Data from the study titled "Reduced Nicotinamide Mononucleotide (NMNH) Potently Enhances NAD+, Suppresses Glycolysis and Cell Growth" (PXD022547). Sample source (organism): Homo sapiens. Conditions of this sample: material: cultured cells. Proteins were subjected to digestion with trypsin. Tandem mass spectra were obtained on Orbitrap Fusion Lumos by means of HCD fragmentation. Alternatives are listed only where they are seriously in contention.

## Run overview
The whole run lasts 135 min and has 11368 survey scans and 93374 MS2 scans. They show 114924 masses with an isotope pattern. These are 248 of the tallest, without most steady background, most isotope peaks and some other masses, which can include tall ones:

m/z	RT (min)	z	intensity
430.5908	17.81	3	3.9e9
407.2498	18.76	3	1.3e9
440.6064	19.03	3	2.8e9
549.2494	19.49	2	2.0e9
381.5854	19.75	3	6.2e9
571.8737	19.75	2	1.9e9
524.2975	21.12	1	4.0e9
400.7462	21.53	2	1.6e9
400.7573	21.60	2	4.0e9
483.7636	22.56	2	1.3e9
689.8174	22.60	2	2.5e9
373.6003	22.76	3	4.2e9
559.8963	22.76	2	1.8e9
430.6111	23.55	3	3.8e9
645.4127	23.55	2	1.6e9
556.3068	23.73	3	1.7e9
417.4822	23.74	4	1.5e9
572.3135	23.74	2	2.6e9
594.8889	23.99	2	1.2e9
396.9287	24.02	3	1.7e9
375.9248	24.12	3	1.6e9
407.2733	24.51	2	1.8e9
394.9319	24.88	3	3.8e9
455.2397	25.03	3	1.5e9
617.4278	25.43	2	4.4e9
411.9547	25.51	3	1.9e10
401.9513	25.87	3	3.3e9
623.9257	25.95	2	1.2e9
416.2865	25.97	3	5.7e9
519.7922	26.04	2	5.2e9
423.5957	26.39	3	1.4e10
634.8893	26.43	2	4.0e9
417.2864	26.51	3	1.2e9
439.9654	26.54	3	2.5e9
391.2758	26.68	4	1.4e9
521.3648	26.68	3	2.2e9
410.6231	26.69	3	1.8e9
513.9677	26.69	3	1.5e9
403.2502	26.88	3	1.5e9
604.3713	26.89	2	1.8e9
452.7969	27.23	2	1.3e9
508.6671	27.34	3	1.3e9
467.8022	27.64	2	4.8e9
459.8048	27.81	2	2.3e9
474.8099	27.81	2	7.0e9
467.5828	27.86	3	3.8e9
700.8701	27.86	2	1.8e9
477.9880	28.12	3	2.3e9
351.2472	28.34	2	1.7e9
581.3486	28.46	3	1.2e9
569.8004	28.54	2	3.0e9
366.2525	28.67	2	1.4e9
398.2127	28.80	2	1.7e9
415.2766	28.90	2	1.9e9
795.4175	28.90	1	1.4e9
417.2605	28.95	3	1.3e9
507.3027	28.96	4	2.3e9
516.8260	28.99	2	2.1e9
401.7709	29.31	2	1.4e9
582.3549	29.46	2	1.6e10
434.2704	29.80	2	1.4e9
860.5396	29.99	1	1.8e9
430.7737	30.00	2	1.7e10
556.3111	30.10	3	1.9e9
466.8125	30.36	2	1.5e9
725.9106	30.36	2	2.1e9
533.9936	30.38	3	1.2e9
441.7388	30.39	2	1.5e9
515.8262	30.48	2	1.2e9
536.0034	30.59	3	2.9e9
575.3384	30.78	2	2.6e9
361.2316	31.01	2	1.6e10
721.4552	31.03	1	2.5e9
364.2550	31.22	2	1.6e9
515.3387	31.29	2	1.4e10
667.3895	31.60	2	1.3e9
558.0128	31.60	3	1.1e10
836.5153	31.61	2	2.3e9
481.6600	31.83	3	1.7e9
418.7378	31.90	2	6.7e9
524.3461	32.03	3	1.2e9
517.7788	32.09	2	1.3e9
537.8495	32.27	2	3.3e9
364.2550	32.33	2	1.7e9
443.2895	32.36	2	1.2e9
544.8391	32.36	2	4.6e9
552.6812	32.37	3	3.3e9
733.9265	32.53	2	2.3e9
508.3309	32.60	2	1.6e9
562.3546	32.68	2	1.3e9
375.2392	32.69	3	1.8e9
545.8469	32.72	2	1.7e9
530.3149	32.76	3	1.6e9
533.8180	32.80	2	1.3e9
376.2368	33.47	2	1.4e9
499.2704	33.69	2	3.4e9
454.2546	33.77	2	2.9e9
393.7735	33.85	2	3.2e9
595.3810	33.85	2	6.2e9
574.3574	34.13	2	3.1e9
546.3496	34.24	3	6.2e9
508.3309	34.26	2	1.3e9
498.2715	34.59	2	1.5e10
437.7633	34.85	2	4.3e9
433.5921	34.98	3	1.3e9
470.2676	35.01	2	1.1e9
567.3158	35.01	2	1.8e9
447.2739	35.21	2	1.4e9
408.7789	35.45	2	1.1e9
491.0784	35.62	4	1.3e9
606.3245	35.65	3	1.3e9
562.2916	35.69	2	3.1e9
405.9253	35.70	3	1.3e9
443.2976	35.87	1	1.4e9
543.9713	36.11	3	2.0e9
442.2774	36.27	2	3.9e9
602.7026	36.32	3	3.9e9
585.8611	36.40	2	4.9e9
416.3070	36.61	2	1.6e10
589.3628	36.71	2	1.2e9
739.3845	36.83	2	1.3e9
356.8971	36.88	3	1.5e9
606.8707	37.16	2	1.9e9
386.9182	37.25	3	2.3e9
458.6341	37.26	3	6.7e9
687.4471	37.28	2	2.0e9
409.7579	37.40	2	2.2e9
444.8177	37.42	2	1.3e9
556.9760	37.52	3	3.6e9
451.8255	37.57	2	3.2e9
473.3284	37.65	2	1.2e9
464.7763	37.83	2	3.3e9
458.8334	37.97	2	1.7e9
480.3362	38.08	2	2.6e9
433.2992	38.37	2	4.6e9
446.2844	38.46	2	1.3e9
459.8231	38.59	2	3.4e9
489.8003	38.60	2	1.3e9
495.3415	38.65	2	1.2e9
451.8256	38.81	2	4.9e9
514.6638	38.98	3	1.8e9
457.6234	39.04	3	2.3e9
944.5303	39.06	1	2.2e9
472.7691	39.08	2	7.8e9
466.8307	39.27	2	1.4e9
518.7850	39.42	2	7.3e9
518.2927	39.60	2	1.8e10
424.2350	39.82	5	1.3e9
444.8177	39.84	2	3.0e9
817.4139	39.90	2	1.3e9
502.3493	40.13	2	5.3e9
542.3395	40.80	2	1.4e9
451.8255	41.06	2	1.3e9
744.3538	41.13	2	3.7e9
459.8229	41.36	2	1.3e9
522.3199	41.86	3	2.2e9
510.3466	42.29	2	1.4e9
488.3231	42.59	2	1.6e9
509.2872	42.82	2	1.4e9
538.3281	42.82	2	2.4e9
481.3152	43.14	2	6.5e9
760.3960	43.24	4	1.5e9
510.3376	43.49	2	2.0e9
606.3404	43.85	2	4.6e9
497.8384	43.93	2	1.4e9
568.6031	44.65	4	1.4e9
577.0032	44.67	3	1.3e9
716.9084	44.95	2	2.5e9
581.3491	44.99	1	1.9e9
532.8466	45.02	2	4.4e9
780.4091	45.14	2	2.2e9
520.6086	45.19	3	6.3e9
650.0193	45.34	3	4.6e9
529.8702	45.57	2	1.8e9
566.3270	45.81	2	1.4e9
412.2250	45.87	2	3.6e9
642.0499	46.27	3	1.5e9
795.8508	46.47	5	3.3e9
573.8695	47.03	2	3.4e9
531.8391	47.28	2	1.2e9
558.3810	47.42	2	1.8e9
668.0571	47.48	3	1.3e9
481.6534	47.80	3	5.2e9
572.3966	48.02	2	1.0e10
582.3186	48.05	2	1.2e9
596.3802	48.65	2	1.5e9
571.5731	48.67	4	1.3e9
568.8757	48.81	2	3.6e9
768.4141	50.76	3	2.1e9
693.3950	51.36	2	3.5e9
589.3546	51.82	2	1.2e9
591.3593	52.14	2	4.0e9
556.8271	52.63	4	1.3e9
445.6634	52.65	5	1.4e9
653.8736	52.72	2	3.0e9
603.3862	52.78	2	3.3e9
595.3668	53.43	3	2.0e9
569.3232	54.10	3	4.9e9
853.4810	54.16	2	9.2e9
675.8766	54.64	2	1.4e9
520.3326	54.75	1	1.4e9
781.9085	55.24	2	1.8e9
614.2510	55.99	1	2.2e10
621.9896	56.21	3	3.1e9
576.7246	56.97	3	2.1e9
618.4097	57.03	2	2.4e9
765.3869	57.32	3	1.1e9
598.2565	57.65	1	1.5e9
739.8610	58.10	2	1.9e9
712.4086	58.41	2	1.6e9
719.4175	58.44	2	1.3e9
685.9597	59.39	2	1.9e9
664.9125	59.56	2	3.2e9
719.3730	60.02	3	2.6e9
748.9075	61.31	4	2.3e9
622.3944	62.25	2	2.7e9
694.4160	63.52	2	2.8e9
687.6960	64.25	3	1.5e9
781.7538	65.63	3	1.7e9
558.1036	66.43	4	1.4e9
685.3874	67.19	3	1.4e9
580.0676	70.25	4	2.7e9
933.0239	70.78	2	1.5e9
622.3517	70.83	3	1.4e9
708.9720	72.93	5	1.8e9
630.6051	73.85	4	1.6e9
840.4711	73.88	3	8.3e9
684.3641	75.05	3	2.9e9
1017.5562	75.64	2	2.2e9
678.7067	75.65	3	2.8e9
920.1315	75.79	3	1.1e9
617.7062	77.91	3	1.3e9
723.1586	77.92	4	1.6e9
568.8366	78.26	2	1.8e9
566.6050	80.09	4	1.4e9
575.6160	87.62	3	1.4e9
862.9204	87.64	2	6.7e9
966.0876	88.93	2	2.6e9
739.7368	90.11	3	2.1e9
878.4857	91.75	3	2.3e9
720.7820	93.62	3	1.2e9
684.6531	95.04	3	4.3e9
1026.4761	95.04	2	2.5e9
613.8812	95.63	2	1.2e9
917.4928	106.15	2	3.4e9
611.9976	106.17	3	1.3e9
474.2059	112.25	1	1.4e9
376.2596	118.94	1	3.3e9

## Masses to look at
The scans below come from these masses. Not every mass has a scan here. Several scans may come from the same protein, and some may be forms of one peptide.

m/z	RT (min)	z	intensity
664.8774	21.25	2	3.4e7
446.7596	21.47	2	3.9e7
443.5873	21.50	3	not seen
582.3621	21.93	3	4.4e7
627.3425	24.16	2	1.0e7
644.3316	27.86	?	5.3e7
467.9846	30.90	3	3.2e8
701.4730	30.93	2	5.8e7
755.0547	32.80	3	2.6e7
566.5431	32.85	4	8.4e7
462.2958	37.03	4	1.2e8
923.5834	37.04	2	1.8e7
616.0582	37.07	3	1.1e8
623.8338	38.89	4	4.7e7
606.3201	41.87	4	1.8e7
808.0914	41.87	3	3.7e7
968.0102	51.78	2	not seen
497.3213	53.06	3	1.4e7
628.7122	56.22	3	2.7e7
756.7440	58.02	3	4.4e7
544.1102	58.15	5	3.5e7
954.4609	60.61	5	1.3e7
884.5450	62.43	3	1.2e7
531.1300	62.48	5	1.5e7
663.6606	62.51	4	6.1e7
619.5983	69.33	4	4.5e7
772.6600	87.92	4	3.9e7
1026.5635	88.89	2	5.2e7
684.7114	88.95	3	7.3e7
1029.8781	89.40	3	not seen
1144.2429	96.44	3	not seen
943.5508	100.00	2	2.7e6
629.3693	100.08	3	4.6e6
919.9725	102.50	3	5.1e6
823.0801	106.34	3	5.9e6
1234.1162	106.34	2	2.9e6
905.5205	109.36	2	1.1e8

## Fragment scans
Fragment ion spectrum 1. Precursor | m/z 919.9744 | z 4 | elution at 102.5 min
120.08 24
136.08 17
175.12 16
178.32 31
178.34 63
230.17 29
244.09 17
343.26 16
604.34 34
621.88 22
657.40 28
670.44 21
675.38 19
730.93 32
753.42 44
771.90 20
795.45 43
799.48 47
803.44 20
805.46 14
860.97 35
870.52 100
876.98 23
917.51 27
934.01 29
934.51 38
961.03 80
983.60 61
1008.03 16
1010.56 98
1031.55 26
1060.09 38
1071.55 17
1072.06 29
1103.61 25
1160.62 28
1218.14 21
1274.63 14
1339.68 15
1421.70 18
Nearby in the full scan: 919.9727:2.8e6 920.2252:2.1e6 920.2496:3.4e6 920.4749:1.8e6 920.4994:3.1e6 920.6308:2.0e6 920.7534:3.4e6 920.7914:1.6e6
Best match: (tmt)-IVEEANK(tmt)AFEYNM(ox)QIFNELDQAGSTLAR with an M+1 precursor (confidence 99%)
Source protein: Heme oxygenase 2 (HMOX2, P30519)
Marked peaks:
ion	m/z
b10++	795.45
b12++ isotope	934.51
y6	604.34
b9++	730.93
intact tag	230.17
b12++	934.01
b14++ isotope	1072.06
b8++	657.40
y10	1031.55
imm(F)	120.08
b11++	876.98
b7++	621.88
y8	803.44
y7	675.38
y13	1421.70
imm(Y)	136.08
b14++	1071.55
y1	175.12
b1	343.26
y12	1274.63

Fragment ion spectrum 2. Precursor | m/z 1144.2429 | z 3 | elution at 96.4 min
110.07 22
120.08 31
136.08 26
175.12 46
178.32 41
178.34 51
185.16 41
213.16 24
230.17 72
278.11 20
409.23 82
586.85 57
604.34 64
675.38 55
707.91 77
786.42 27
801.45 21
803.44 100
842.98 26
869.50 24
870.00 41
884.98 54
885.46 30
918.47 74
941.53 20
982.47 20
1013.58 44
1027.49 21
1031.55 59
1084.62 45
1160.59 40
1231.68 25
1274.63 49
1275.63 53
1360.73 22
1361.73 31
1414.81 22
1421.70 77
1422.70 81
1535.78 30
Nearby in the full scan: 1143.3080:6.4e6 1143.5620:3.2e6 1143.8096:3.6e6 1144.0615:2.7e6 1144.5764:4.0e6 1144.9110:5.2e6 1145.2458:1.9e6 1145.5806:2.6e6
Best match: IVEEANK(tmt)AFEYNMQIFNELDQAGSTLAR (confidence 99%)
Source protein: Heme oxygenase 2 (HMOX2, P30519)
Marked peaks:
ion	m/z
y8	803.44
y13 isotope	1422.70
y13	1421.70
y9	918.47
intact tag	230.17
y6	604.34
y10	1031.55
y7	675.38
y12 isotope	1275.63
y12	1274.63
y1	175.12
b8	1084.62
b7	1013.58
a2	185.16
y11	1160.59
imm(F)	120.08
b10 isotope	1361.73
y8-NH3	786.42
imm(Y)	136.08
b9	1231.68
b2	213.16
b10	1360.73
y18-NH3++	1027.49
internal YN	278.11

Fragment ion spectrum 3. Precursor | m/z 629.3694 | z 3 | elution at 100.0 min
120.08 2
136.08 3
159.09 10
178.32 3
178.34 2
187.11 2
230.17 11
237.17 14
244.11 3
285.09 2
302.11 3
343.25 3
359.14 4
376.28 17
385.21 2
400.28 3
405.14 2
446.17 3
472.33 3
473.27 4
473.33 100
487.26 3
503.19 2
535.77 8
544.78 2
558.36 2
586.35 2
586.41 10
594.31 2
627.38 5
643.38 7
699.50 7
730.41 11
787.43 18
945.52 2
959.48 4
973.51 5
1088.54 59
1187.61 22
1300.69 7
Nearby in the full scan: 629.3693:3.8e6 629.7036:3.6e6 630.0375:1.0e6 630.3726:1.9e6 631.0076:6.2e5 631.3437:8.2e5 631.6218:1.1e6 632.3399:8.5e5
Best match: (tmt)-LGWGSGWDVLLPK(tmt) (confidence 99%)
Source protein: Ribonucleases P/MRP protein subunit POP1 (POP1, Q99575)
Marked peaks:
ion	m/z
y2	473.33
b8	1088.54
b9	1187.61
b6	787.43
y1	376.28
y2++	237.17
b5	730.41
intact tag	230.17
y3	586.41
imm(W)	159.09
b10	1300.69
b4	643.38
y4	699.50
b7	973.51
internal GWD	359.14
internal WD	302.11
b2	400.28
internal SGWD	446.17
b1	343.25
internal GW	244.11
a7	945.52
a3	558.36

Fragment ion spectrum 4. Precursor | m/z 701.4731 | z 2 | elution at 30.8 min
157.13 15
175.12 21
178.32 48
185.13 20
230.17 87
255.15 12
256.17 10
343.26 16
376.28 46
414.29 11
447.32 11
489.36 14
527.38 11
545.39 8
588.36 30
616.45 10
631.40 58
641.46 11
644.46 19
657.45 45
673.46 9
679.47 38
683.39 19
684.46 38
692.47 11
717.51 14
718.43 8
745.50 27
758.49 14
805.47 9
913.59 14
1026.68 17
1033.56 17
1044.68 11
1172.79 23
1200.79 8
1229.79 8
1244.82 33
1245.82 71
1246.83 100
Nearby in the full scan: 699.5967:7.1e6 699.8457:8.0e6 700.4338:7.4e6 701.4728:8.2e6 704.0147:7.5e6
Best match: (tmt)-GK(tmt)TPALK(tmt) (confidence 85%); else another sequence or form (confidence 15%)
Source protein: DNA replication licensing factor MCM4 (MCM4, P33991)
Marked peaks:
ion	m/z
intact tag	230.17
y1	376.28
y4	657.45
b3	745.50
b2	644.46
b6	1026.68
b5	913.59
y5	758.49
y2	489.36
a3	717.51
precursor-H2O++	692.47
a2	616.45

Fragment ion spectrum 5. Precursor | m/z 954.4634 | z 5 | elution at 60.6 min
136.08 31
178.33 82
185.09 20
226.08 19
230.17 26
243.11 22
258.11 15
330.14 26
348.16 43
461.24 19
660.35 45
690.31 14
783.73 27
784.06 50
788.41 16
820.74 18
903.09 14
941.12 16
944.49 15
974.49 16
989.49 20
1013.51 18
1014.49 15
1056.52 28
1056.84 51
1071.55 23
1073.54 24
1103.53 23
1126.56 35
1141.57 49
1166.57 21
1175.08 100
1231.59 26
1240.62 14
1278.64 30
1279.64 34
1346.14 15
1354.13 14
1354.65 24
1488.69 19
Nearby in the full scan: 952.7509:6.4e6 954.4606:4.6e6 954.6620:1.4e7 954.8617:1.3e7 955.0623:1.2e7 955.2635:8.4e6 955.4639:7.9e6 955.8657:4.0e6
Best match: (ac)-MNQTDK(tmt)NQQEIPSYLNDEPPEGSMK(tmt)DHPQQQPGMLSR (confidence 90%)
Source protein: Transmembrane protein 263 (TMEM263, Q8WUH6)
Marked peaks:
ion	m/z
y19++	1175.08
y19+++ isotope	784.06
y10	1141.57
y6	660.35
internal PSY	348.16
y18++	1126.56
y11 isotope	1279.64
imm(Y)	136.08
y11	1278.64
y19+++	783.73
internal PSY-H2O	330.14
intact tag	230.17
b8	1231.59
b7	1103.53
internal NQ	243.11
y19-NH3++	1166.57
internal PS	185.09
b6	989.49
b10	1488.69
internal IPSY	461.24
y16++	1013.51
y7	788.41
internal QE	258.11
y22+++	903.09
y22++	1354.13
internal PSYLND	690.31

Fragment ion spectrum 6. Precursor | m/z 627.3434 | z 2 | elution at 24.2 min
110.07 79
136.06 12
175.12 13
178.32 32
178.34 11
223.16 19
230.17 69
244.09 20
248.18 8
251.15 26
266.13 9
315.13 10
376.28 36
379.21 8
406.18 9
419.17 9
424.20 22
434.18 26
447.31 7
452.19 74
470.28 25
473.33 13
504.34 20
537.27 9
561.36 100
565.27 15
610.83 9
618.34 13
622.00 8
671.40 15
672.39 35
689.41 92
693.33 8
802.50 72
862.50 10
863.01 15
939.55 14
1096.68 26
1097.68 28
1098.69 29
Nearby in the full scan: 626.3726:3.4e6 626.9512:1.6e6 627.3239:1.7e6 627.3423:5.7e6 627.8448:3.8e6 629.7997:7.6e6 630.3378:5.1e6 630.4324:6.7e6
Best match: not identified

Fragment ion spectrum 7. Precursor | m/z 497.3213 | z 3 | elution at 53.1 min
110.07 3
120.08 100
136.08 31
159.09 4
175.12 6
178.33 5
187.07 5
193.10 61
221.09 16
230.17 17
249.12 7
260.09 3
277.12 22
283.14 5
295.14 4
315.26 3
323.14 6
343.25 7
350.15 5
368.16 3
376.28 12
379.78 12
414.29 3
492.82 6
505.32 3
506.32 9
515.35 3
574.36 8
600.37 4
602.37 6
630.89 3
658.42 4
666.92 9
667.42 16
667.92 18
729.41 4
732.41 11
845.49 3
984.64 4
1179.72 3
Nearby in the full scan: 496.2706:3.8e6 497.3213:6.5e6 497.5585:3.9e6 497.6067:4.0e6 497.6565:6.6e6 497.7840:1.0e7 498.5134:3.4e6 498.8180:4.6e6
Best match: (tmt)-IYPELLK(tmt)R (confidence 99%)
Source protein: Dynein axonemal assembly factor 5 (DNAAF5, Q86Y56)
Marked peaks:
ion	m/z
imm(Y)	136.08
intact tag	230.17
y4++	379.78
b4	732.41
b2	506.32
y7++	574.36
b1	343.25
y1	175.12
y6++	492.82
y6	984.64
b7++	658.42
y2-NH3	515.35
a1	315.26
b5	845.49

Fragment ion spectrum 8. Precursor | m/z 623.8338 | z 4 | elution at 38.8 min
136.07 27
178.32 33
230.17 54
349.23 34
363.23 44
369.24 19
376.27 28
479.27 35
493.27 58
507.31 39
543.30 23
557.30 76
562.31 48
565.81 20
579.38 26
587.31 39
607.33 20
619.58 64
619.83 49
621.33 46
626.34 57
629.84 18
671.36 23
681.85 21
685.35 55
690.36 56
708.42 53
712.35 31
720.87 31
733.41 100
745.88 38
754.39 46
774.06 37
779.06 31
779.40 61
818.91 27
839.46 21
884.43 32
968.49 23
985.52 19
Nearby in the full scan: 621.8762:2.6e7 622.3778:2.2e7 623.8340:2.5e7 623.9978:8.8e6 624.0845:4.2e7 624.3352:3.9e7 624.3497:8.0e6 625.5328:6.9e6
Best match: (tmt)-RPLEMEQQQAYRPEMK(tmt) (confidence 99%)
Source protein: Heterogeneous nuclear ribonucleoprotein U-like protein 1 (HNRNPUL1, Q9BUJ2)
Marked peaks:
ion	m/z
y4	733.41
b7++	557.30
precursor-NH3++++	619.58
b6++	493.27
y8++	626.34
y9++	690.36
b9++	685.35
intact tag	230.17
b4-NH3	708.42
precursor-NH3++++ isotope	619.83
y7++	562.31
y10++	754.39
b8++	621.33
b4++	363.23
y2	507.31
b12+++	587.31
y10-NH3++	745.88
y12++	884.43
b10-NH3++	712.35
b10++	720.87
y1	376.27
imm(Y)	136.07
y11++	818.91
b3-NH3	579.38
b5-NH3	839.46
y9-NH3++	681.85
b6	985.52

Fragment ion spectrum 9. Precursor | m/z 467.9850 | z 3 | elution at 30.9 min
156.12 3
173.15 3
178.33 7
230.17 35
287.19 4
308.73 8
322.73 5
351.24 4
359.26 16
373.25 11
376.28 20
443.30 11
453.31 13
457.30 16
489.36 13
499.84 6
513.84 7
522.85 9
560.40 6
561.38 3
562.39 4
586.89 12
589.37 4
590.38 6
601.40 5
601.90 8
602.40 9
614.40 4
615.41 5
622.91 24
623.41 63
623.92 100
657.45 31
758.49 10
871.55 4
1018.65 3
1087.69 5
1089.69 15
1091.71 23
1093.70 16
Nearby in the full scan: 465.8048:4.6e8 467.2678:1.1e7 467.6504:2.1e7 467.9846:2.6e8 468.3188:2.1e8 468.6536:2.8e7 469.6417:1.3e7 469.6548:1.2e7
Same neutral mass as scan 4, at another charge and at about the same time. Recurring here: that scan's y1, y2, y4 and y5.
Best match: (tmt)-GK(tmt)TPALK(tmt) (confidence 99%)
Source protein: DNA replication licensing factor MCM4 (MCM4, P33991)
Marked peaks:
ion	m/z
intact tag	230.17
y4	657.45
y1	376.28
y1-NH3	359.26
b5++	457.30
y2	489.36
b3++	373.25
y5	758.49
b6++	513.84
y3	560.40
b2++	322.73
b1	287.19

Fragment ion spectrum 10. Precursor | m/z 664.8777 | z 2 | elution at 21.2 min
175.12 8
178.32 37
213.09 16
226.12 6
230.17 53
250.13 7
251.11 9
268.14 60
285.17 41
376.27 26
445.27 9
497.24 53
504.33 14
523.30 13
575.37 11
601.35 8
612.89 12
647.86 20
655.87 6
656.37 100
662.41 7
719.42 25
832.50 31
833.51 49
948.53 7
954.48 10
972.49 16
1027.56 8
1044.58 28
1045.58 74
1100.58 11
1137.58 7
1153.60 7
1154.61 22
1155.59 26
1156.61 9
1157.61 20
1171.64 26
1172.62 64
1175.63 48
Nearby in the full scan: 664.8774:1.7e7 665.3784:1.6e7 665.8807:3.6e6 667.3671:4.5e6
Best match: QRPDLGSAQK(tmt) (confidence 99%)
Source protein: DNA replication licensing factor MCM4 (MCM4, P33991)
Marked peaks:
ion	m/z
b2-NH3	268.14
intact tag	230.17
b4	497.24
b2	285.17
y6	832.50
y8	1044.58
y1	376.27
y5	719.42
internal PD	213.09
y2	504.33
y3	575.37
y8-NH3	1027.56
precursor-H2O++	655.87

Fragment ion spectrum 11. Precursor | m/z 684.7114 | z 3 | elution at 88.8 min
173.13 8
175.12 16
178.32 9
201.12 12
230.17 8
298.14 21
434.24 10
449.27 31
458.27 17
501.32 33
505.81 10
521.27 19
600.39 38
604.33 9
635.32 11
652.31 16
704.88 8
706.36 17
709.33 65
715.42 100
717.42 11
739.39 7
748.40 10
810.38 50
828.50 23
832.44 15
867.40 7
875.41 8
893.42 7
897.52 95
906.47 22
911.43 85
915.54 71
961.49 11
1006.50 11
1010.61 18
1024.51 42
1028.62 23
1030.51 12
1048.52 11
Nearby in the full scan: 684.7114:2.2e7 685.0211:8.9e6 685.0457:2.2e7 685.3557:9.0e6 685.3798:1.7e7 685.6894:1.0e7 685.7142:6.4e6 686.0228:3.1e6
Best match: (tmt)-TGIVDISILTTGMSATSR (confidence 99%)
Source protein: DNA replication licensing factor MCM4 (MCM4, P33991)
Marked peaks:
ion	m/z
b5	715.42
b7-H2O	897.52
y9	911.43
b7	915.54
y7	709.33
y8	810.38
y10	1024.51
b4	600.39
b3	501.32
b6	828.50
b8	1028.62
y5	521.27
b8-H2O	1010.61
y1	175.12
y6	652.31
internal IS	201.12
y10-H2O	1006.50
y4	434.24
internal IS-CO	173.13
intact tag	230.17
y9-H2O	893.42
Another precursor seems to contribute: (tmt)-LC(cam)TLDESVSLATMIDR (3+), giving b3 604.33, y5 635.32, y6 706.36, b4 717.42, b5 832.44, y8 906.47, b6 961.49, b7 1048.52

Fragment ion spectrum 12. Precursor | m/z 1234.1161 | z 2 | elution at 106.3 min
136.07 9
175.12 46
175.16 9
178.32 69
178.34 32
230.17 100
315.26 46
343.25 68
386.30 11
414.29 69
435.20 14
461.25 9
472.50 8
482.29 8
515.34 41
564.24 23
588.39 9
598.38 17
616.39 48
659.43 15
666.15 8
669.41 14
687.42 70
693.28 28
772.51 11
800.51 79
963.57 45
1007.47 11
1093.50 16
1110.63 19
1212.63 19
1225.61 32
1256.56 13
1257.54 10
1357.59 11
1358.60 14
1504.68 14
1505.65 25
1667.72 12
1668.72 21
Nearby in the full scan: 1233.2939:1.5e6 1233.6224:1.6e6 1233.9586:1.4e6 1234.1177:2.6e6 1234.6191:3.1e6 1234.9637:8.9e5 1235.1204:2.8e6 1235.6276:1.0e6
Best match: (tmt)-LATTALYFTYSALEEEMER (confidence 99%)
Source protein: Heme oxygenase 2 (HMOX2, P30519)
Marked peaks:
ion	m/z
intact tag	230.17
b6	800.51
b5	687.42
b2	414.29
b1	343.25
b4	616.39
a1	315.26
y1	175.12
b7	963.57
b3	515.34
precursor-NH3++	1225.61
y5	693.28
y4	564.24
y13 isotope	1668.72
b8	1110.63
b4-H2O	598.38
a5	659.43
y3	435.20
y12	1504.68
y11 isotope	1358.60
b5-H2O	669.41
y13	1667.72
a6	772.51
a2	386.30
y11	1357.59
a4	588.39
imm(Y)	136.07

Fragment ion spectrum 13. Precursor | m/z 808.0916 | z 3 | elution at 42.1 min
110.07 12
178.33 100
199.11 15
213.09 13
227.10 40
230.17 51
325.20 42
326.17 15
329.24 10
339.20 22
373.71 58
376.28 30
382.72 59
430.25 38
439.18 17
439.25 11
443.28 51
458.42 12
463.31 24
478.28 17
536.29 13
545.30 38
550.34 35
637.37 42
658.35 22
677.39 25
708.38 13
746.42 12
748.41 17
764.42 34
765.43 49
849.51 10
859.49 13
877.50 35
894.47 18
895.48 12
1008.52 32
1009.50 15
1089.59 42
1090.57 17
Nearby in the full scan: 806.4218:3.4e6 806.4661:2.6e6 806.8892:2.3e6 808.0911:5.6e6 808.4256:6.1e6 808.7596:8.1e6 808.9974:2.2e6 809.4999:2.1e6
Best match: (tmt)-VNPHSLPDPEVNEQSSSK(tmt) (confidence 99%)
Source protein: Ribonucleases P/MRP protein subunit POP1 (POP1, Q99575)
Marked peaks:
ion	m/z
b5++	382.72
b5-H2O++	373.71
intact tag	230.17
b2	443.28
y5	765.43
y4	637.37
b8	1089.59
internal PE	227.10
b8++	545.30
b6-H2O++	430.25
y3	550.34
b6	877.50
b5	764.42
y7	1008.52
y1	376.28
b4	677.39
y2	463.31
b4++	339.20
b10++	658.35
y6	894.47
y5-NH3	748.41
y8-NH3	1090.57
internal PDPE	439.18
internal PE-CO	199.11
internal LPD	326.17
b8-H2O++	536.29
internal PD	213.09
b6-H2O	859.49
b5-H2O	746.42
imm(H)	110.07
b1	329.24
a6	849.51

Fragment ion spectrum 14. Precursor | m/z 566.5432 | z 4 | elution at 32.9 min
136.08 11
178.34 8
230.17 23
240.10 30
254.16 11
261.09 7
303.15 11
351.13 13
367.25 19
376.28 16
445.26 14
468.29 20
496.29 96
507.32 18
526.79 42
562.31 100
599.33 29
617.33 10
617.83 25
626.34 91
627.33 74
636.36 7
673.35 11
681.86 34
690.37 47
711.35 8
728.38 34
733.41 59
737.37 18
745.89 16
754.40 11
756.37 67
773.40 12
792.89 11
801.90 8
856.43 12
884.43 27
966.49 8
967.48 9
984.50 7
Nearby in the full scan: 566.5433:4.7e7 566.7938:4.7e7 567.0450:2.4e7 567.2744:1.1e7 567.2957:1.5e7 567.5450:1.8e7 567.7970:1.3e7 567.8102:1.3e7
Relative to scan 8, this peptide measures about 229.16 Da lighter. Recurring here: that scan's y1, y2, y4, y7++, y8++, y9++ and y10++. Shifted by that mass: scan 8's b6 to 756.37.
Best match: RPLEMEQQQAYRPEMK(tmt) (confidence 99%)
Source protein: Heterogeneous nuclear ribonucleoprotein U-like protein 1 (HNRNPUL1, Q9BUJ2)
Marked peaks:
ion	m/z
y7++	562.31
b4	496.29
y8++	626.34
b5	627.33
b6	756.37
y4	733.41
y9++	690.37
y6++	526.79
a6	728.38
y9-NH3++	681.86
a5	599.33
b7	884.43
y8-NH3++	617.83
intact tag	230.17
a4	468.29
b3	367.25
y2	507.32
y10-NH3++	745.89
y1	376.28
y5++	445.26
a7	856.43
b2	254.16
y10++	754.40
imm(Y)	136.08
y8-H2O++	617.33
internal EM	261.09
y3	636.36

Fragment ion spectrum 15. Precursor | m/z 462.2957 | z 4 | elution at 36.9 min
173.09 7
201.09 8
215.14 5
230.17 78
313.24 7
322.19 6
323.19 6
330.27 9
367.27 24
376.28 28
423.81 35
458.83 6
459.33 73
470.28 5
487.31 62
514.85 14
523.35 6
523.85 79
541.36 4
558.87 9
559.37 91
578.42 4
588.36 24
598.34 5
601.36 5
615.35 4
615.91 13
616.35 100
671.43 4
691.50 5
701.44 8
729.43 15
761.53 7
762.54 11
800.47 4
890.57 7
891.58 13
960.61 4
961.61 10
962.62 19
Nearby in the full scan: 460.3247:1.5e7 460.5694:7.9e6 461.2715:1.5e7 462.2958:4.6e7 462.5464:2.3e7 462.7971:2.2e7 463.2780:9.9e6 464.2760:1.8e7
Best match: K(tmt)EELAEALK(tmt)K(tmt) (confidence 99%)
Source protein: DNA replication licensing factor MCM4 (MCM4, P33991)
Marked peaks:
ion	m/z
b3	616.35
y6++	559.37
y5++	523.85
intact tag	230.17
y4++	459.33
b2	487.31
y3++	423.81
y1	376.28
a3	588.36
y2++	367.27
b4	729.43
y5-H2O++	514.85
y7++	615.91
a1	330.27
internal AE	201.09
a4	701.44
internal AE-CO	173.09
b2-NH3	470.28
b3-H2O	598.34
b5	800.47
y8-H2O++	671.43

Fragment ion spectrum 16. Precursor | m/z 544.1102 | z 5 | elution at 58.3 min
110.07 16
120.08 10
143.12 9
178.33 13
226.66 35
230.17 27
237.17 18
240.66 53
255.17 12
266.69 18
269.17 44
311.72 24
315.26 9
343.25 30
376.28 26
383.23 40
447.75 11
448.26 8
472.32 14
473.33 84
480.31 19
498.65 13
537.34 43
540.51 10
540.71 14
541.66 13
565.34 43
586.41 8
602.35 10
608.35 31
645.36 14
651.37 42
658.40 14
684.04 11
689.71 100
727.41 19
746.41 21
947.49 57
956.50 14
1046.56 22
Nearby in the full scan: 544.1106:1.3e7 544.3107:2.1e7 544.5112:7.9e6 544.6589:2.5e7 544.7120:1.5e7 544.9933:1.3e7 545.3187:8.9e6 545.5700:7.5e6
Best match: (tmt)-LHGLDEEAEQK(tmt)LFSEK(tmt)R (confidence 99%)
Source protein: DNA replication licensing factor MCM4 (MCM4, P33991)
Marked peaks:
ion	m/z
y13+++	689.71
b2++	240.66
b3++	269.17
b3	537.34
y10+++	565.34
y12+++	651.37
b5++	383.23
y11+++	608.35
b1	343.25
intact tag	230.17
y15+++	746.41
y14+++	727.41
b2	480.31
y2++	266.69
imm(H)	110.07
precursor-NH3^5	540.71
y9+++	541.66
y8+++	498.65
b6++	447.75
imm(F)	120.08
precursor-H2O^5	540.51
a1	315.26
Another precursor seems to contribute: (tmt)-LVSESSDVLPK(tmt) (3+), giving y1 376.28, y2 473.33, y3 586.41, b4 658.40, b7 947.49, b8 1046.56

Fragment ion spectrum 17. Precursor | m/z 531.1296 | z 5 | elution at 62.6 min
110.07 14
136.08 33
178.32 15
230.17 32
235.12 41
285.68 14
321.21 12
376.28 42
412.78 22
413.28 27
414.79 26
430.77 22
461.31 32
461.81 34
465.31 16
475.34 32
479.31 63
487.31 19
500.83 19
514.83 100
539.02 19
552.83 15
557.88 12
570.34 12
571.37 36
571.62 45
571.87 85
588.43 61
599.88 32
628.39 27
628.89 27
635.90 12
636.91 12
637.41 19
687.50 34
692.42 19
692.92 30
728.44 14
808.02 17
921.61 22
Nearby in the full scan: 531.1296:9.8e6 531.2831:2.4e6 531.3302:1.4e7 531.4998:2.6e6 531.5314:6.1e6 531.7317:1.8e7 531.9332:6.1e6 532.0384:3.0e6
Best match: (tmt)-IQK(tmt)EALGGQALYPHVLVK(tmt) (confidence 99%)
Source protein: Heterogeneous nuclear ribonucleoprotein U-like protein 1 (HNRNPUL1, Q9BUJ2)
Marked peaks:
ion	m/z
b5++	514.83
b4++	479.31
y3	588.43
y1	376.28
internal PH	235.12
b6++	571.37
y4	687.50
y6++ isotope	461.81
imm(Y)	136.08
y6++	461.31
intact tag	230.17
y2	475.34
b7++	599.88
b9++ isotope	692.92
b8++	628.39
b8++ isotope	628.89
b3++	414.79
y5++	412.78
y6	921.61
internal K(tmt)E	487.31
b9++	692.42
imm(H)	110.07

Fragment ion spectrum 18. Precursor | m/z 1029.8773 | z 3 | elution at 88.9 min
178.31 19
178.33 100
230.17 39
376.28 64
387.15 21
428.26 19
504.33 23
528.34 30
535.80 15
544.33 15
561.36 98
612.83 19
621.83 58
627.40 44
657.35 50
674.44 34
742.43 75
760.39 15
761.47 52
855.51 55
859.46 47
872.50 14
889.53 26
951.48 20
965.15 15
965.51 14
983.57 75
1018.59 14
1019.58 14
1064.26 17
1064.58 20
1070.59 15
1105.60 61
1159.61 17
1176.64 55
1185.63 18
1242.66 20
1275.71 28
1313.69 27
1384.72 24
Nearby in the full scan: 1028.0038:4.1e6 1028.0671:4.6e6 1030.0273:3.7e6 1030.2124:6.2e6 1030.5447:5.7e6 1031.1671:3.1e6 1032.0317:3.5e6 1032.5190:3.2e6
Best match: (tmt)-GLQVDLQSDGAAAEDIVASEQSLGQK(tmt) (confidence 99%)
Source protein: DNA replication licensing factor MCM4 (MCM4, P33991)
Marked peaks:
ion	m/z
y3	561.36
b5	742.43
b7	983.57
y1	376.28
y8	1105.60
b6	855.51
y9	1176.64
y5	761.47
b4	627.40
intact tag	230.17
y4	674.44
b3	528.34
y10	1275.71
b11	1313.69
y6	889.53
b12	1384.72
y2	504.33
internal AAED	387.15
b10	1242.66
b9	1185.63
y9-NH3	1159.61
y3-NH3	544.33
b8	1070.59
y6-NH3	872.50

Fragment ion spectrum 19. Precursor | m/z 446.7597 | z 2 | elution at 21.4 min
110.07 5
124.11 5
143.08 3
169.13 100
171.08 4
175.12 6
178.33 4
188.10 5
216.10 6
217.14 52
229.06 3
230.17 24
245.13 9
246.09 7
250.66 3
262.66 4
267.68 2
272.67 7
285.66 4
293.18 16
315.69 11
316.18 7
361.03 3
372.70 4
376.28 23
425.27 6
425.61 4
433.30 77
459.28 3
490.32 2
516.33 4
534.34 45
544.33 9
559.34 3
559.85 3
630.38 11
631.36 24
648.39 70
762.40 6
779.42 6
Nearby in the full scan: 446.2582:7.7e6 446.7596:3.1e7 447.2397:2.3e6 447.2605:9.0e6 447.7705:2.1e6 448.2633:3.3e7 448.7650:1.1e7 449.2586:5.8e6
Best match: no peptide assigned

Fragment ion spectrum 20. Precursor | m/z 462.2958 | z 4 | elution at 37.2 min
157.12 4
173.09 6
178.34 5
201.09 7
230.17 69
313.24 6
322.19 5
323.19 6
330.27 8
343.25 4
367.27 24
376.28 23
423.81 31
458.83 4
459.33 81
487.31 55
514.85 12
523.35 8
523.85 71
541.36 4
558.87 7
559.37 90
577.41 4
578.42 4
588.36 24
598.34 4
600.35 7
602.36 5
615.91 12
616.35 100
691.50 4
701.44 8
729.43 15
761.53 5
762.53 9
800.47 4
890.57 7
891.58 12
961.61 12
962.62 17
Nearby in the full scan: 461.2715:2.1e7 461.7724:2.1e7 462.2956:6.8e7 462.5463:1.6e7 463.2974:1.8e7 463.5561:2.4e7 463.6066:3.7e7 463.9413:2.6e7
The same precursor as scan 15 and at about the same time. Recurring here: scan 15's b5, y1, y2++, y3++, y4++, y5++, y6++ and y7++.
Best match: K(tmt)EELAEALK(tmt)K(tmt) (confidence 99%)
Source protein: DNA replication licensing factor MCM4 (MCM4, P33991)
Marked peaks:
ion	m/z
b3	616.35
y6++	559.37
y4++	459.33
y5++	523.85
intact tag	230.17
b2	487.31
y3++	423.81
y2++	367.27
a3	588.36
y1	376.28
b4	729.43
y5-H2O++	514.85
y7++	615.91
a1	330.27
a4	701.44
internal AE	201.09
internal AE-CO	173.09
b3-H2O	598.34
b5	800.47

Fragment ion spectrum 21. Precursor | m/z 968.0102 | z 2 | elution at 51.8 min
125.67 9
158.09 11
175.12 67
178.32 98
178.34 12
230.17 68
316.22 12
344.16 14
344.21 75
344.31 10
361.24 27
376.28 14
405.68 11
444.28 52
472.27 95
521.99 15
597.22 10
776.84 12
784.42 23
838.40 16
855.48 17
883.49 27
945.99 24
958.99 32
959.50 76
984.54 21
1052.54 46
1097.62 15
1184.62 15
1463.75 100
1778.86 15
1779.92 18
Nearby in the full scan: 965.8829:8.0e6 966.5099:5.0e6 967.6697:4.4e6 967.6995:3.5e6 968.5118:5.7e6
Best match: (tmt)-NQPTNVTLSSGFVADR (confidence 99%)
Source protein: Ribonucleases P/MRP protein subunit POP1 (POP1, Q99575)
Marked peaks:
ion	m/z
y14	1463.75
b2	472.27
precursor-NH3++	959.50
b1	344.21
intact tag	230.17
y1	175.12
a2	444.28
y10	1052.54
precursor-H2O++	958.99
b6	883.49
b5	784.42
b7	984.54
a6	855.48
y8	838.40
b8	1097.62
b9	1184.62
a1	316.22
y1-NH3	158.09

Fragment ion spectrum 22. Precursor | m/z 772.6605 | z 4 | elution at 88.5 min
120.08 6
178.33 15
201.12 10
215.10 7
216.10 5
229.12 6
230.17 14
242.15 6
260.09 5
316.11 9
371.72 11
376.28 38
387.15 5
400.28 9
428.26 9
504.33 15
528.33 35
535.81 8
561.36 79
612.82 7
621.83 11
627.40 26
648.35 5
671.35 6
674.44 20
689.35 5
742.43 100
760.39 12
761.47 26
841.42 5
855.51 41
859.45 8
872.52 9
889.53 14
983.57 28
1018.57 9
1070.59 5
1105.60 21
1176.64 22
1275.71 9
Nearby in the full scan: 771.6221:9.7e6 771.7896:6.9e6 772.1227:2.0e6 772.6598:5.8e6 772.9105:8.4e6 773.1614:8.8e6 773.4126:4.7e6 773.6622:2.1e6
Same neutral mass as scan 18, in a different charge state and at about the same time. The peaks in common include scan 18's y2, y3, y4, y5, y6, y8, y9 and y10.
Best match: (tmt)-GLQVDLQSDGAAAEDIVASEQSLGQK(tmt) (confidence 99%)
Source protein: DNA replication licensing factor MCM4 (MCM4, P33991)
Marked peaks:
ion	m/z
b5	742.43
y3	561.36
b6	855.51
y1	376.28
b3	528.33
b7	983.57
y5	761.47
b4	627.40
y9	1176.64
y8	1105.60
y4	674.44
y2	504.33
intact tag	230.17
y6	889.53
internal SL	201.12
y10	1275.71
internal AED	316.11
y7	1018.57
b2	400.28
internal VD	215.10
internal LQ	242.15
internal DL	229.12
internal QS	216.10
internal AAED	387.15
internal SDG	260.09

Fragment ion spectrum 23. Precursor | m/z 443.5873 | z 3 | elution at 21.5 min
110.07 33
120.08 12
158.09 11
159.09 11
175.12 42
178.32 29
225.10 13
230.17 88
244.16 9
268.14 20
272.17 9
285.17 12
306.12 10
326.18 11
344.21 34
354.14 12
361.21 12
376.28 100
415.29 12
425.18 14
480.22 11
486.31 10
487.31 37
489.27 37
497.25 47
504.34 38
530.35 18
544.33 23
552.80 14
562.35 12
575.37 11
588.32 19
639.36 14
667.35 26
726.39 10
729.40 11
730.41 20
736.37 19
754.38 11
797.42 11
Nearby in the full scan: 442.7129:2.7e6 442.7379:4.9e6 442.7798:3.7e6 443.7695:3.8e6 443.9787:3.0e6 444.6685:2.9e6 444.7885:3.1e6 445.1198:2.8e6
Same neutral mass as scan 10, at another charge and at about the same time. The peaks in common include scan 10's b2, b4, y1, y2 and y3.
Best match: QRPDLGSAQK(tmt) (confidence 99%)
Source protein: DNA replication licensing factor MCM4 (MCM4, P33991)
Marked peaks:
ion	m/z
y1	376.28
intact tag	230.17
b4	497.25
y2	504.34
y2-NH3	487.31
b6	667.35
b2-NH3	268.14
b7-H2O	736.37
a6	639.36
b2	285.17
y3	575.37
b4-NH3	480.22
b7	754.38
a7	726.39
y2-NH3++	244.16

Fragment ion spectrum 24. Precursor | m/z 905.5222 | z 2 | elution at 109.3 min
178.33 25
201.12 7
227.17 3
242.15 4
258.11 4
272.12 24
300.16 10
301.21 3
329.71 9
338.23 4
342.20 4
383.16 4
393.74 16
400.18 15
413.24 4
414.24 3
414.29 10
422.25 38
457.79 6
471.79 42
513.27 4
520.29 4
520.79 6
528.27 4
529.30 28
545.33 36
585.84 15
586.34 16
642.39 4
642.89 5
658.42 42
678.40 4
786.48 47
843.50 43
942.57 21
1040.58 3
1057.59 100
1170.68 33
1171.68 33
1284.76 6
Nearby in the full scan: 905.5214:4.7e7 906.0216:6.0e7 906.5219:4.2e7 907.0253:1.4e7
Best match: no confident match

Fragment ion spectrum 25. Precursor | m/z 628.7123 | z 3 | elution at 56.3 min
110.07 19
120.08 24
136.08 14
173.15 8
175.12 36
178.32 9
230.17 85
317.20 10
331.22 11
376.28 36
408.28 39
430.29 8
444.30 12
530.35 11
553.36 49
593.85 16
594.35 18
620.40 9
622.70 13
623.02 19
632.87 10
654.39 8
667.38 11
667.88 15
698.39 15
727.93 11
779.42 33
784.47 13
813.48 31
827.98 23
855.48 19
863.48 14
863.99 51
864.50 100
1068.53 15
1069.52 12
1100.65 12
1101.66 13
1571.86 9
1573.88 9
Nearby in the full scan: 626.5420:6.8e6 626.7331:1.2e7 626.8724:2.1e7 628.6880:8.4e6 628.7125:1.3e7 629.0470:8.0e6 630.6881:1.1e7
Best match: (tmt)-SLFSDK(tmt)QMIK(tmt) (confidence 99%)
Source protein: DNA replication licensing factor MCM4 (MCM4, P33991)
Marked peaks:
ion	m/z
intact tag	230.17
y5++	553.36
y1	376.28
b5	779.42
imm(F)	120.08
b8++	698.39
y9++	784.47
y8++	727.93
b1	317.20
b7++	632.87
y3	620.40
y7++	654.39
b2	430.29

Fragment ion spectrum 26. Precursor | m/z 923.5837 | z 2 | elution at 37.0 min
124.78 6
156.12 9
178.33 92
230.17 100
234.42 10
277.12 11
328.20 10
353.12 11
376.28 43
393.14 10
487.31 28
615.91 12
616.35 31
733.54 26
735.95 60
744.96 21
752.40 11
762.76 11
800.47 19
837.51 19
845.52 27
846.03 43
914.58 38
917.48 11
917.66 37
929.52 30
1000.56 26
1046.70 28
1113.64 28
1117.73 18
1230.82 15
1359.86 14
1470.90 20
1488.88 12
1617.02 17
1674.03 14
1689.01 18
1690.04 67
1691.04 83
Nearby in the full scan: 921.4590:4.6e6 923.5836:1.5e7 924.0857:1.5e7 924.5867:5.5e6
The same neutral mass as scan 15, at another charge and at about the same time. A modification may sit on another residue here, which would move the fragments between the two sites. Recurring here: scan 15's b2, b3, b5, y1 and y7++.
Best match: (tmt)-KEELAEALK(tmt)K(tmt) (confidence 80%); else K(tmt)EELAEALK(tmt)K(tmt) (confidence 15%)
Source protein: DNA replication licensing factor MCM4 (MCM4, P33991)
Marked peaks (top candidate):
ion	m/z
intact tag	230.17
b9++	735.95
y1	376.28
precursor-H2O++	914.58
y4	917.66
b3	616.35
b6	929.52
y5	1046.70
b2	487.31
b8	1113.64
y2	733.54
b7	1000.56
y9++	744.96
b9	1470.90
b5	800.47
y6	1117.73
y7	1230.82
y8	1359.86
y7++	615.91

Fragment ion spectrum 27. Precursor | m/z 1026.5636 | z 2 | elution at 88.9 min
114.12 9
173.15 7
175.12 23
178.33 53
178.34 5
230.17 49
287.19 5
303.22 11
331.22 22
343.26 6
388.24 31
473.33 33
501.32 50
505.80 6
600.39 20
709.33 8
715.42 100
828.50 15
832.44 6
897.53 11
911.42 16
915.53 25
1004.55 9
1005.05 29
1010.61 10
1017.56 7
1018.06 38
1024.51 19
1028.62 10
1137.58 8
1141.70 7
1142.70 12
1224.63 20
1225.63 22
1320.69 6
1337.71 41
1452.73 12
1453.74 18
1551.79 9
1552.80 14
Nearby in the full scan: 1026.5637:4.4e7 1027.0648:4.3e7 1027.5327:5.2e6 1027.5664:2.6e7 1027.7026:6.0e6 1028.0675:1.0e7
Same neutral mass as scan 11, in a different charge state and at about the same time. Recurring here: that scan's b5, b6, b7, b8, y1, y7, y9 and y10.
Best match: (tmt)-TGIVDISILTTGMSATSR (confidence 99%)
Source protein: DNA replication licensing factor MCM4 (MCM4, P33991)
Marked peaks:
ion	m/z
b5	715.42
b3	501.32
intact tag	230.17
y13	1337.71
precursor-NH3++	1018.06
a3	473.33
b2	388.24
b7	915.53
y1	175.12
y12 isotope	1225.63
b1	331.22
y12	1224.63
b4	600.39
y10	1024.51
y14 isotope	1453.74
y9	911.42
b6	828.50
y15 isotope	1552.80
y14	1452.73
a1	303.22
b7-H2O	897.53
b8-H2O	1010.61
b8	1028.62
y15	1551.79
y7	709.33
b9	1141.70
precursor-H2O++	1017.56
y13-NH3	1320.69

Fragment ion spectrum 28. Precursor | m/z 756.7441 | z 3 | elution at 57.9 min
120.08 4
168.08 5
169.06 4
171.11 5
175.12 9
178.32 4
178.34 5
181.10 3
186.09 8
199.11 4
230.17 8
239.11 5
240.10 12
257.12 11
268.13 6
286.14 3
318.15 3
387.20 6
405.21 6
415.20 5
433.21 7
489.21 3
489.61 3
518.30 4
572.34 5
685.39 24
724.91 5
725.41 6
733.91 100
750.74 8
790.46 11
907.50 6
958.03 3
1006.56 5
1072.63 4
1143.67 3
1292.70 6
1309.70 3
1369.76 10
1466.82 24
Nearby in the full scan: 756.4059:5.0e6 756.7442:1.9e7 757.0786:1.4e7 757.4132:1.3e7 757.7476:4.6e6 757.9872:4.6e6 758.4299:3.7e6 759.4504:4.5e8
Best match: QGAPTSFLPPEASQLK(tmt)PDR (confidence 99%)
Source protein: Heterogeneous nuclear ribonucleoprotein U-like protein 1 (HNRNPUL1, Q9BUJ2)
Marked peaks:
ion	m/z
y11++	733.91
y10++	685.39
y11	1466.82
b3-NH3	240.10
y12++	790.46
b3	257.12
y10	1369.76
y1	175.12
b2	186.09
intact tag	230.17
precursor-H2O+++	750.74
internal PTSF	433.21
y3	387.20
y14++	907.50
y11-NH3++	725.41
internal PTS-H2O	268.13
y11-H2O++	724.91
y16++	1006.56
y8++	572.34
b3-H2O	239.11
b2-H2O	168.08
internal PT-CO	171.11
b2-NH3	169.06
imm(F)	120.08
internal PT	199.11
y7	1072.63
y8	1143.67
y15++	958.03
internal PTS	286.14
internal PT-H2O	181.10

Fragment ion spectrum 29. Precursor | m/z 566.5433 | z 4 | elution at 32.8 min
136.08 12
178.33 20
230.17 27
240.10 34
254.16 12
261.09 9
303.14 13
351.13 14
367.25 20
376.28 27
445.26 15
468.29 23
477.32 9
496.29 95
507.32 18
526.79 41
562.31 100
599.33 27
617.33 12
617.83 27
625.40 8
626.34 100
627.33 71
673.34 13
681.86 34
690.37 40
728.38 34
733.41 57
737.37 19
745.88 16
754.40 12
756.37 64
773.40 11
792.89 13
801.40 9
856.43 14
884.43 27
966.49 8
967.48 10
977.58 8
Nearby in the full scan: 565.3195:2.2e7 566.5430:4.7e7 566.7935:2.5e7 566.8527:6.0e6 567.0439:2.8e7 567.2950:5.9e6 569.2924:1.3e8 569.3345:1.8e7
Same precursor as scan 14 and at about the same time. Shared peaks include scan 14's y2, y4, y5++, y6++, y7++, y8++, y9++ and y10++.
Best match: RPLEMEQQQAYRPEMK(tmt) (confidence 99%)
Source protein: Heterogeneous nuclear ribonucleoprotein U-like protein 1 (HNRNPUL1, Q9BUJ2)
Marked peaks:
ion	m/z
y8++	626.34
y7++	562.31
b4	496.29
b5	627.33
b6	756.37
y4	733.41
y6++	526.79
y9++	690.37
y9-NH3++	681.86
a6	728.38
a5	599.33
intact tag	230.17
y8-NH3++	617.83
b7	884.43
y1	376.28
a4	468.29
b3	367.25
y2	507.32
y10-NH3++	745.88
y5++	445.26
a7	856.43
y10++	754.40
b2	254.16
imm(Y)	136.08
y8-H2O++	617.33
internal EM	261.09

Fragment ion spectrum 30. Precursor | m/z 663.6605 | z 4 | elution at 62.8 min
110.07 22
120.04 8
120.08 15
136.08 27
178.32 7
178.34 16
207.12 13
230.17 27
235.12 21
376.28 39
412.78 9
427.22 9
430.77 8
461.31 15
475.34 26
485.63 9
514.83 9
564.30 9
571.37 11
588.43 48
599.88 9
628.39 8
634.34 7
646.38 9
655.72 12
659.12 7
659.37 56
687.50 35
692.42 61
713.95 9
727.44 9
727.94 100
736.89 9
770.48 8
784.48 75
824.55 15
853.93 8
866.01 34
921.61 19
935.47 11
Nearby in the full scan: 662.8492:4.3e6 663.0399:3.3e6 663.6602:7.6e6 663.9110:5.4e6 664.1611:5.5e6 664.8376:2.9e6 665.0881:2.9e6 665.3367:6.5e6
The same neutral mass as scan 17, at another charge and at about the same time. Shared peaks include scan 17's b9++, y1, y2, y3, y4, y5++, y6 and y6++.
Best match: (tmt)-IQK(tmt)EALGGQALYPHVLVK(tmt) (confidence 99%)
Source protein: Heterogeneous nuclear ribonucleoprotein U-like protein 1 (HNRNPUL1, Q9BUJ2)
Marked peaks:
ion	m/z
b10++	727.94
b11++	784.48
b9++	692.42
y3	588.43
y1	376.28
y4	687.50
b12++	866.01
imm(Y)	136.08
intact tag	230.17
y2	475.34
imm(H)	110.07
internal PH	235.12
y6	921.61
y6++	461.31
y5	824.55
internal PH-CO	207.12
b14+++	655.72
b6++	571.37
b7++	599.88
y5++	412.78
y11++	727.44
b5++	514.83
b8++	628.39

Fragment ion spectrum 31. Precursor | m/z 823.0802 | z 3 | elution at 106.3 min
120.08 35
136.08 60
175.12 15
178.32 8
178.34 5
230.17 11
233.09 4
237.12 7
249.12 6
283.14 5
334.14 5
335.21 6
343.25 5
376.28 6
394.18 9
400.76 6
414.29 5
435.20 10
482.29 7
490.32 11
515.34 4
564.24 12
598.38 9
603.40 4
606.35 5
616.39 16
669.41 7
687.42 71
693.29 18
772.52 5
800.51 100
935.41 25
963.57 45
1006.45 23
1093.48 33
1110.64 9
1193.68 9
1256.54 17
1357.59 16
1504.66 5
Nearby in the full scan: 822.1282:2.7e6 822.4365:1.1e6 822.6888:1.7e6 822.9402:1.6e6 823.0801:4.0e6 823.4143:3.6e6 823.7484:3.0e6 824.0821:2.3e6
Same neutral mass as scan 12, in a different charge state and at about the same time. Shared peaks include scan 12's b7, b8, y1, y3, y4, y5, y11 and y12.
Best match: (tmt)-LATTALYFTYSALEEEMER (confidence 99%)
Source protein: Heme oxygenase 2 (HMOX2, P30519)
Marked peaks:
ion	m/z
b6	800.51
b5	687.42
imm(Y)	136.08
b7	963.57
imm(F)	120.08
y9	1093.48
y7	935.41
y8	1006.45
y5	693.29
y10	1256.54
b4	616.39
y11	1357.59
y1	175.12
y4	564.24
intact tag	230.17
y3	435.20
b8	1110.64
b9-H2O	1193.68
b4-H2O	598.38
b5-H2O	669.41
internal FT	249.12
a6	772.52
y12	1504.66
b2	414.29
b1	343.25
b3	515.34

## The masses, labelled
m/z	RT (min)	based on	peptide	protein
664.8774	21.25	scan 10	QRPDLGSAQK(tmt)	MCM4
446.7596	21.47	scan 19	unlabelled	-
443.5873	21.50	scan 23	QRPDLGSAQK(tmt)	MCM4
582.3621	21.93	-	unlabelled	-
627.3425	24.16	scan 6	unlabelled	-
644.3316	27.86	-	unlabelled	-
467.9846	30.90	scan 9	(tmt)-GK(tmt)TPALK(tmt)	MCM4
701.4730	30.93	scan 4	(tmt)-GK(tmt)TPALK(tmt)	MCM4
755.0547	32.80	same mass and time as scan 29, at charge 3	RPLEMEQQQAYRPEMK(tmt)	HNRNPUL1
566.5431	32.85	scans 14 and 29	RPLEMEQQQAYRPEMK(tmt)	HNRNPUL1
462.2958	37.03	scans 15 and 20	K(tmt)EELAEALK(tmt)K(tmt)	MCM4
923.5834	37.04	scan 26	(tmt)-KEELAEALK(tmt)K(tmt) (site uncertain)	MCM4
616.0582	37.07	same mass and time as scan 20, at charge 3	K(tmt)EELAEALK(tmt)K(tmt)	MCM4
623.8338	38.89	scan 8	(tmt)-RPLEMEQQQAYRPEMK(tmt)	HNRNPUL1
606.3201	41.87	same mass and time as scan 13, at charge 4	(tmt)-VNPHSLPDPEVNEQSSSK(tmt)	POP1
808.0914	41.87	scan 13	(tmt)-VNPHSLPDPEVNEQSSSK(tmt)	POP1
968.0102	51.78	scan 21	(tmt)-NQPTNVTLSSGFVADR	POP1
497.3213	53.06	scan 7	(tmt)-IYPELLK(tmt)R	DNAAF5
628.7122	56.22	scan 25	(tmt)-SLFSDK(tmt)QMIK(tmt)	MCM4
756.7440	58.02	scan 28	QGAPTSFLPPEASQLK(tmt)PDR	HNRNPUL1
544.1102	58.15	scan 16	(tmt)-LHGLDEEAEQK(tmt)LFSEK(tmt)R	MCM4
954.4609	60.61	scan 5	(ac)-MNQTDK(tmt)NQQEIPSYLNDEPPEGSMK(tmt)DHPQQQPGMLSR	TMEM263
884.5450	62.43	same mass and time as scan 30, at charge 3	(tmt)-IQK(tmt)EALGGQALYPHVLVK(tmt)	HNRNPUL1
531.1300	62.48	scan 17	(tmt)-IQK(tmt)EALGGQALYPHVLVK(tmt)	HNRNPUL1
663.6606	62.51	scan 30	(tmt)-IQK(tmt)EALGGQALYPHVLVK(tmt)	HNRNPUL1
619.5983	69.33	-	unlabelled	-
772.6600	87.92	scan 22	(tmt)-GLQVDLQSDGAAAEDIVASEQSLGQK(tmt)	MCM4
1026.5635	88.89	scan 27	(tmt)-TGIVDISILTTGMSATSR	MCM4
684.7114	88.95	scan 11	(tmt)-TGIVDISILTTGMSATSR	MCM4
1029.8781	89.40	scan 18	(tmt)-GLQVDLQSDGAAAEDIVASEQSLGQK(tmt)	MCM4
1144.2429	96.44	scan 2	IVEEANK(tmt)AFEYNMQIFNELDQAGSTLAR	HMOX2
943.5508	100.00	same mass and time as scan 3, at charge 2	(tmt)-LGWGSGWDVLLPK(tmt)	POP1
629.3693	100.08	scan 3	(tmt)-LGWGSGWDVLLPK(tmt)	POP1
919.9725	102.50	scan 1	(tmt)-IVEEANK(tmt)AFEYNM(ox)QIFNELDQAGSTLAR with an M+1 precursor	HMOX2
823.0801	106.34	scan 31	(tmt)-LATTALYFTYSALEEEMER	HMOX2
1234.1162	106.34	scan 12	(tmt)-LATTALYFTYSALEEEMER	HMOX2
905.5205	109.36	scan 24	unlabelled	-

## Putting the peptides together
- Scans 1, 2, 12 and 31: 2 peptides of Heme oxygenase 2 (HMOX2, P30519). These scans cover residues 69-87 and 219-246 of its 316 residues.
- Scans 3, 13 and 21: 3 peptides of Ribonucleases P/MRP protein subunit POP1 (POP1, Q99575). These scans cover residues 15-30, 61-78 and 612-624 of its 1024 residues.
- Scans 4, 9, 10, 11, 15, 16, 18, 20, 22, 23, 25, 26 and 27: 7 peptides of DNA replication licensing factor MCM4 (MCM4, P33991). These scans cover residues 114-149, 344-353, 429-445, 778-795, 798-807 and 813-819 of its 863 residues.
- Scans 8, 14, 17, 28, 29 and 30: 3 peptides of Heterogeneous nuclear ribonucleoprotein U-like protein 1 (HNRNPUL1, Q9BUJ2). These scans cover residues 127-142, 147-165 and 358-375 of its 856 residues.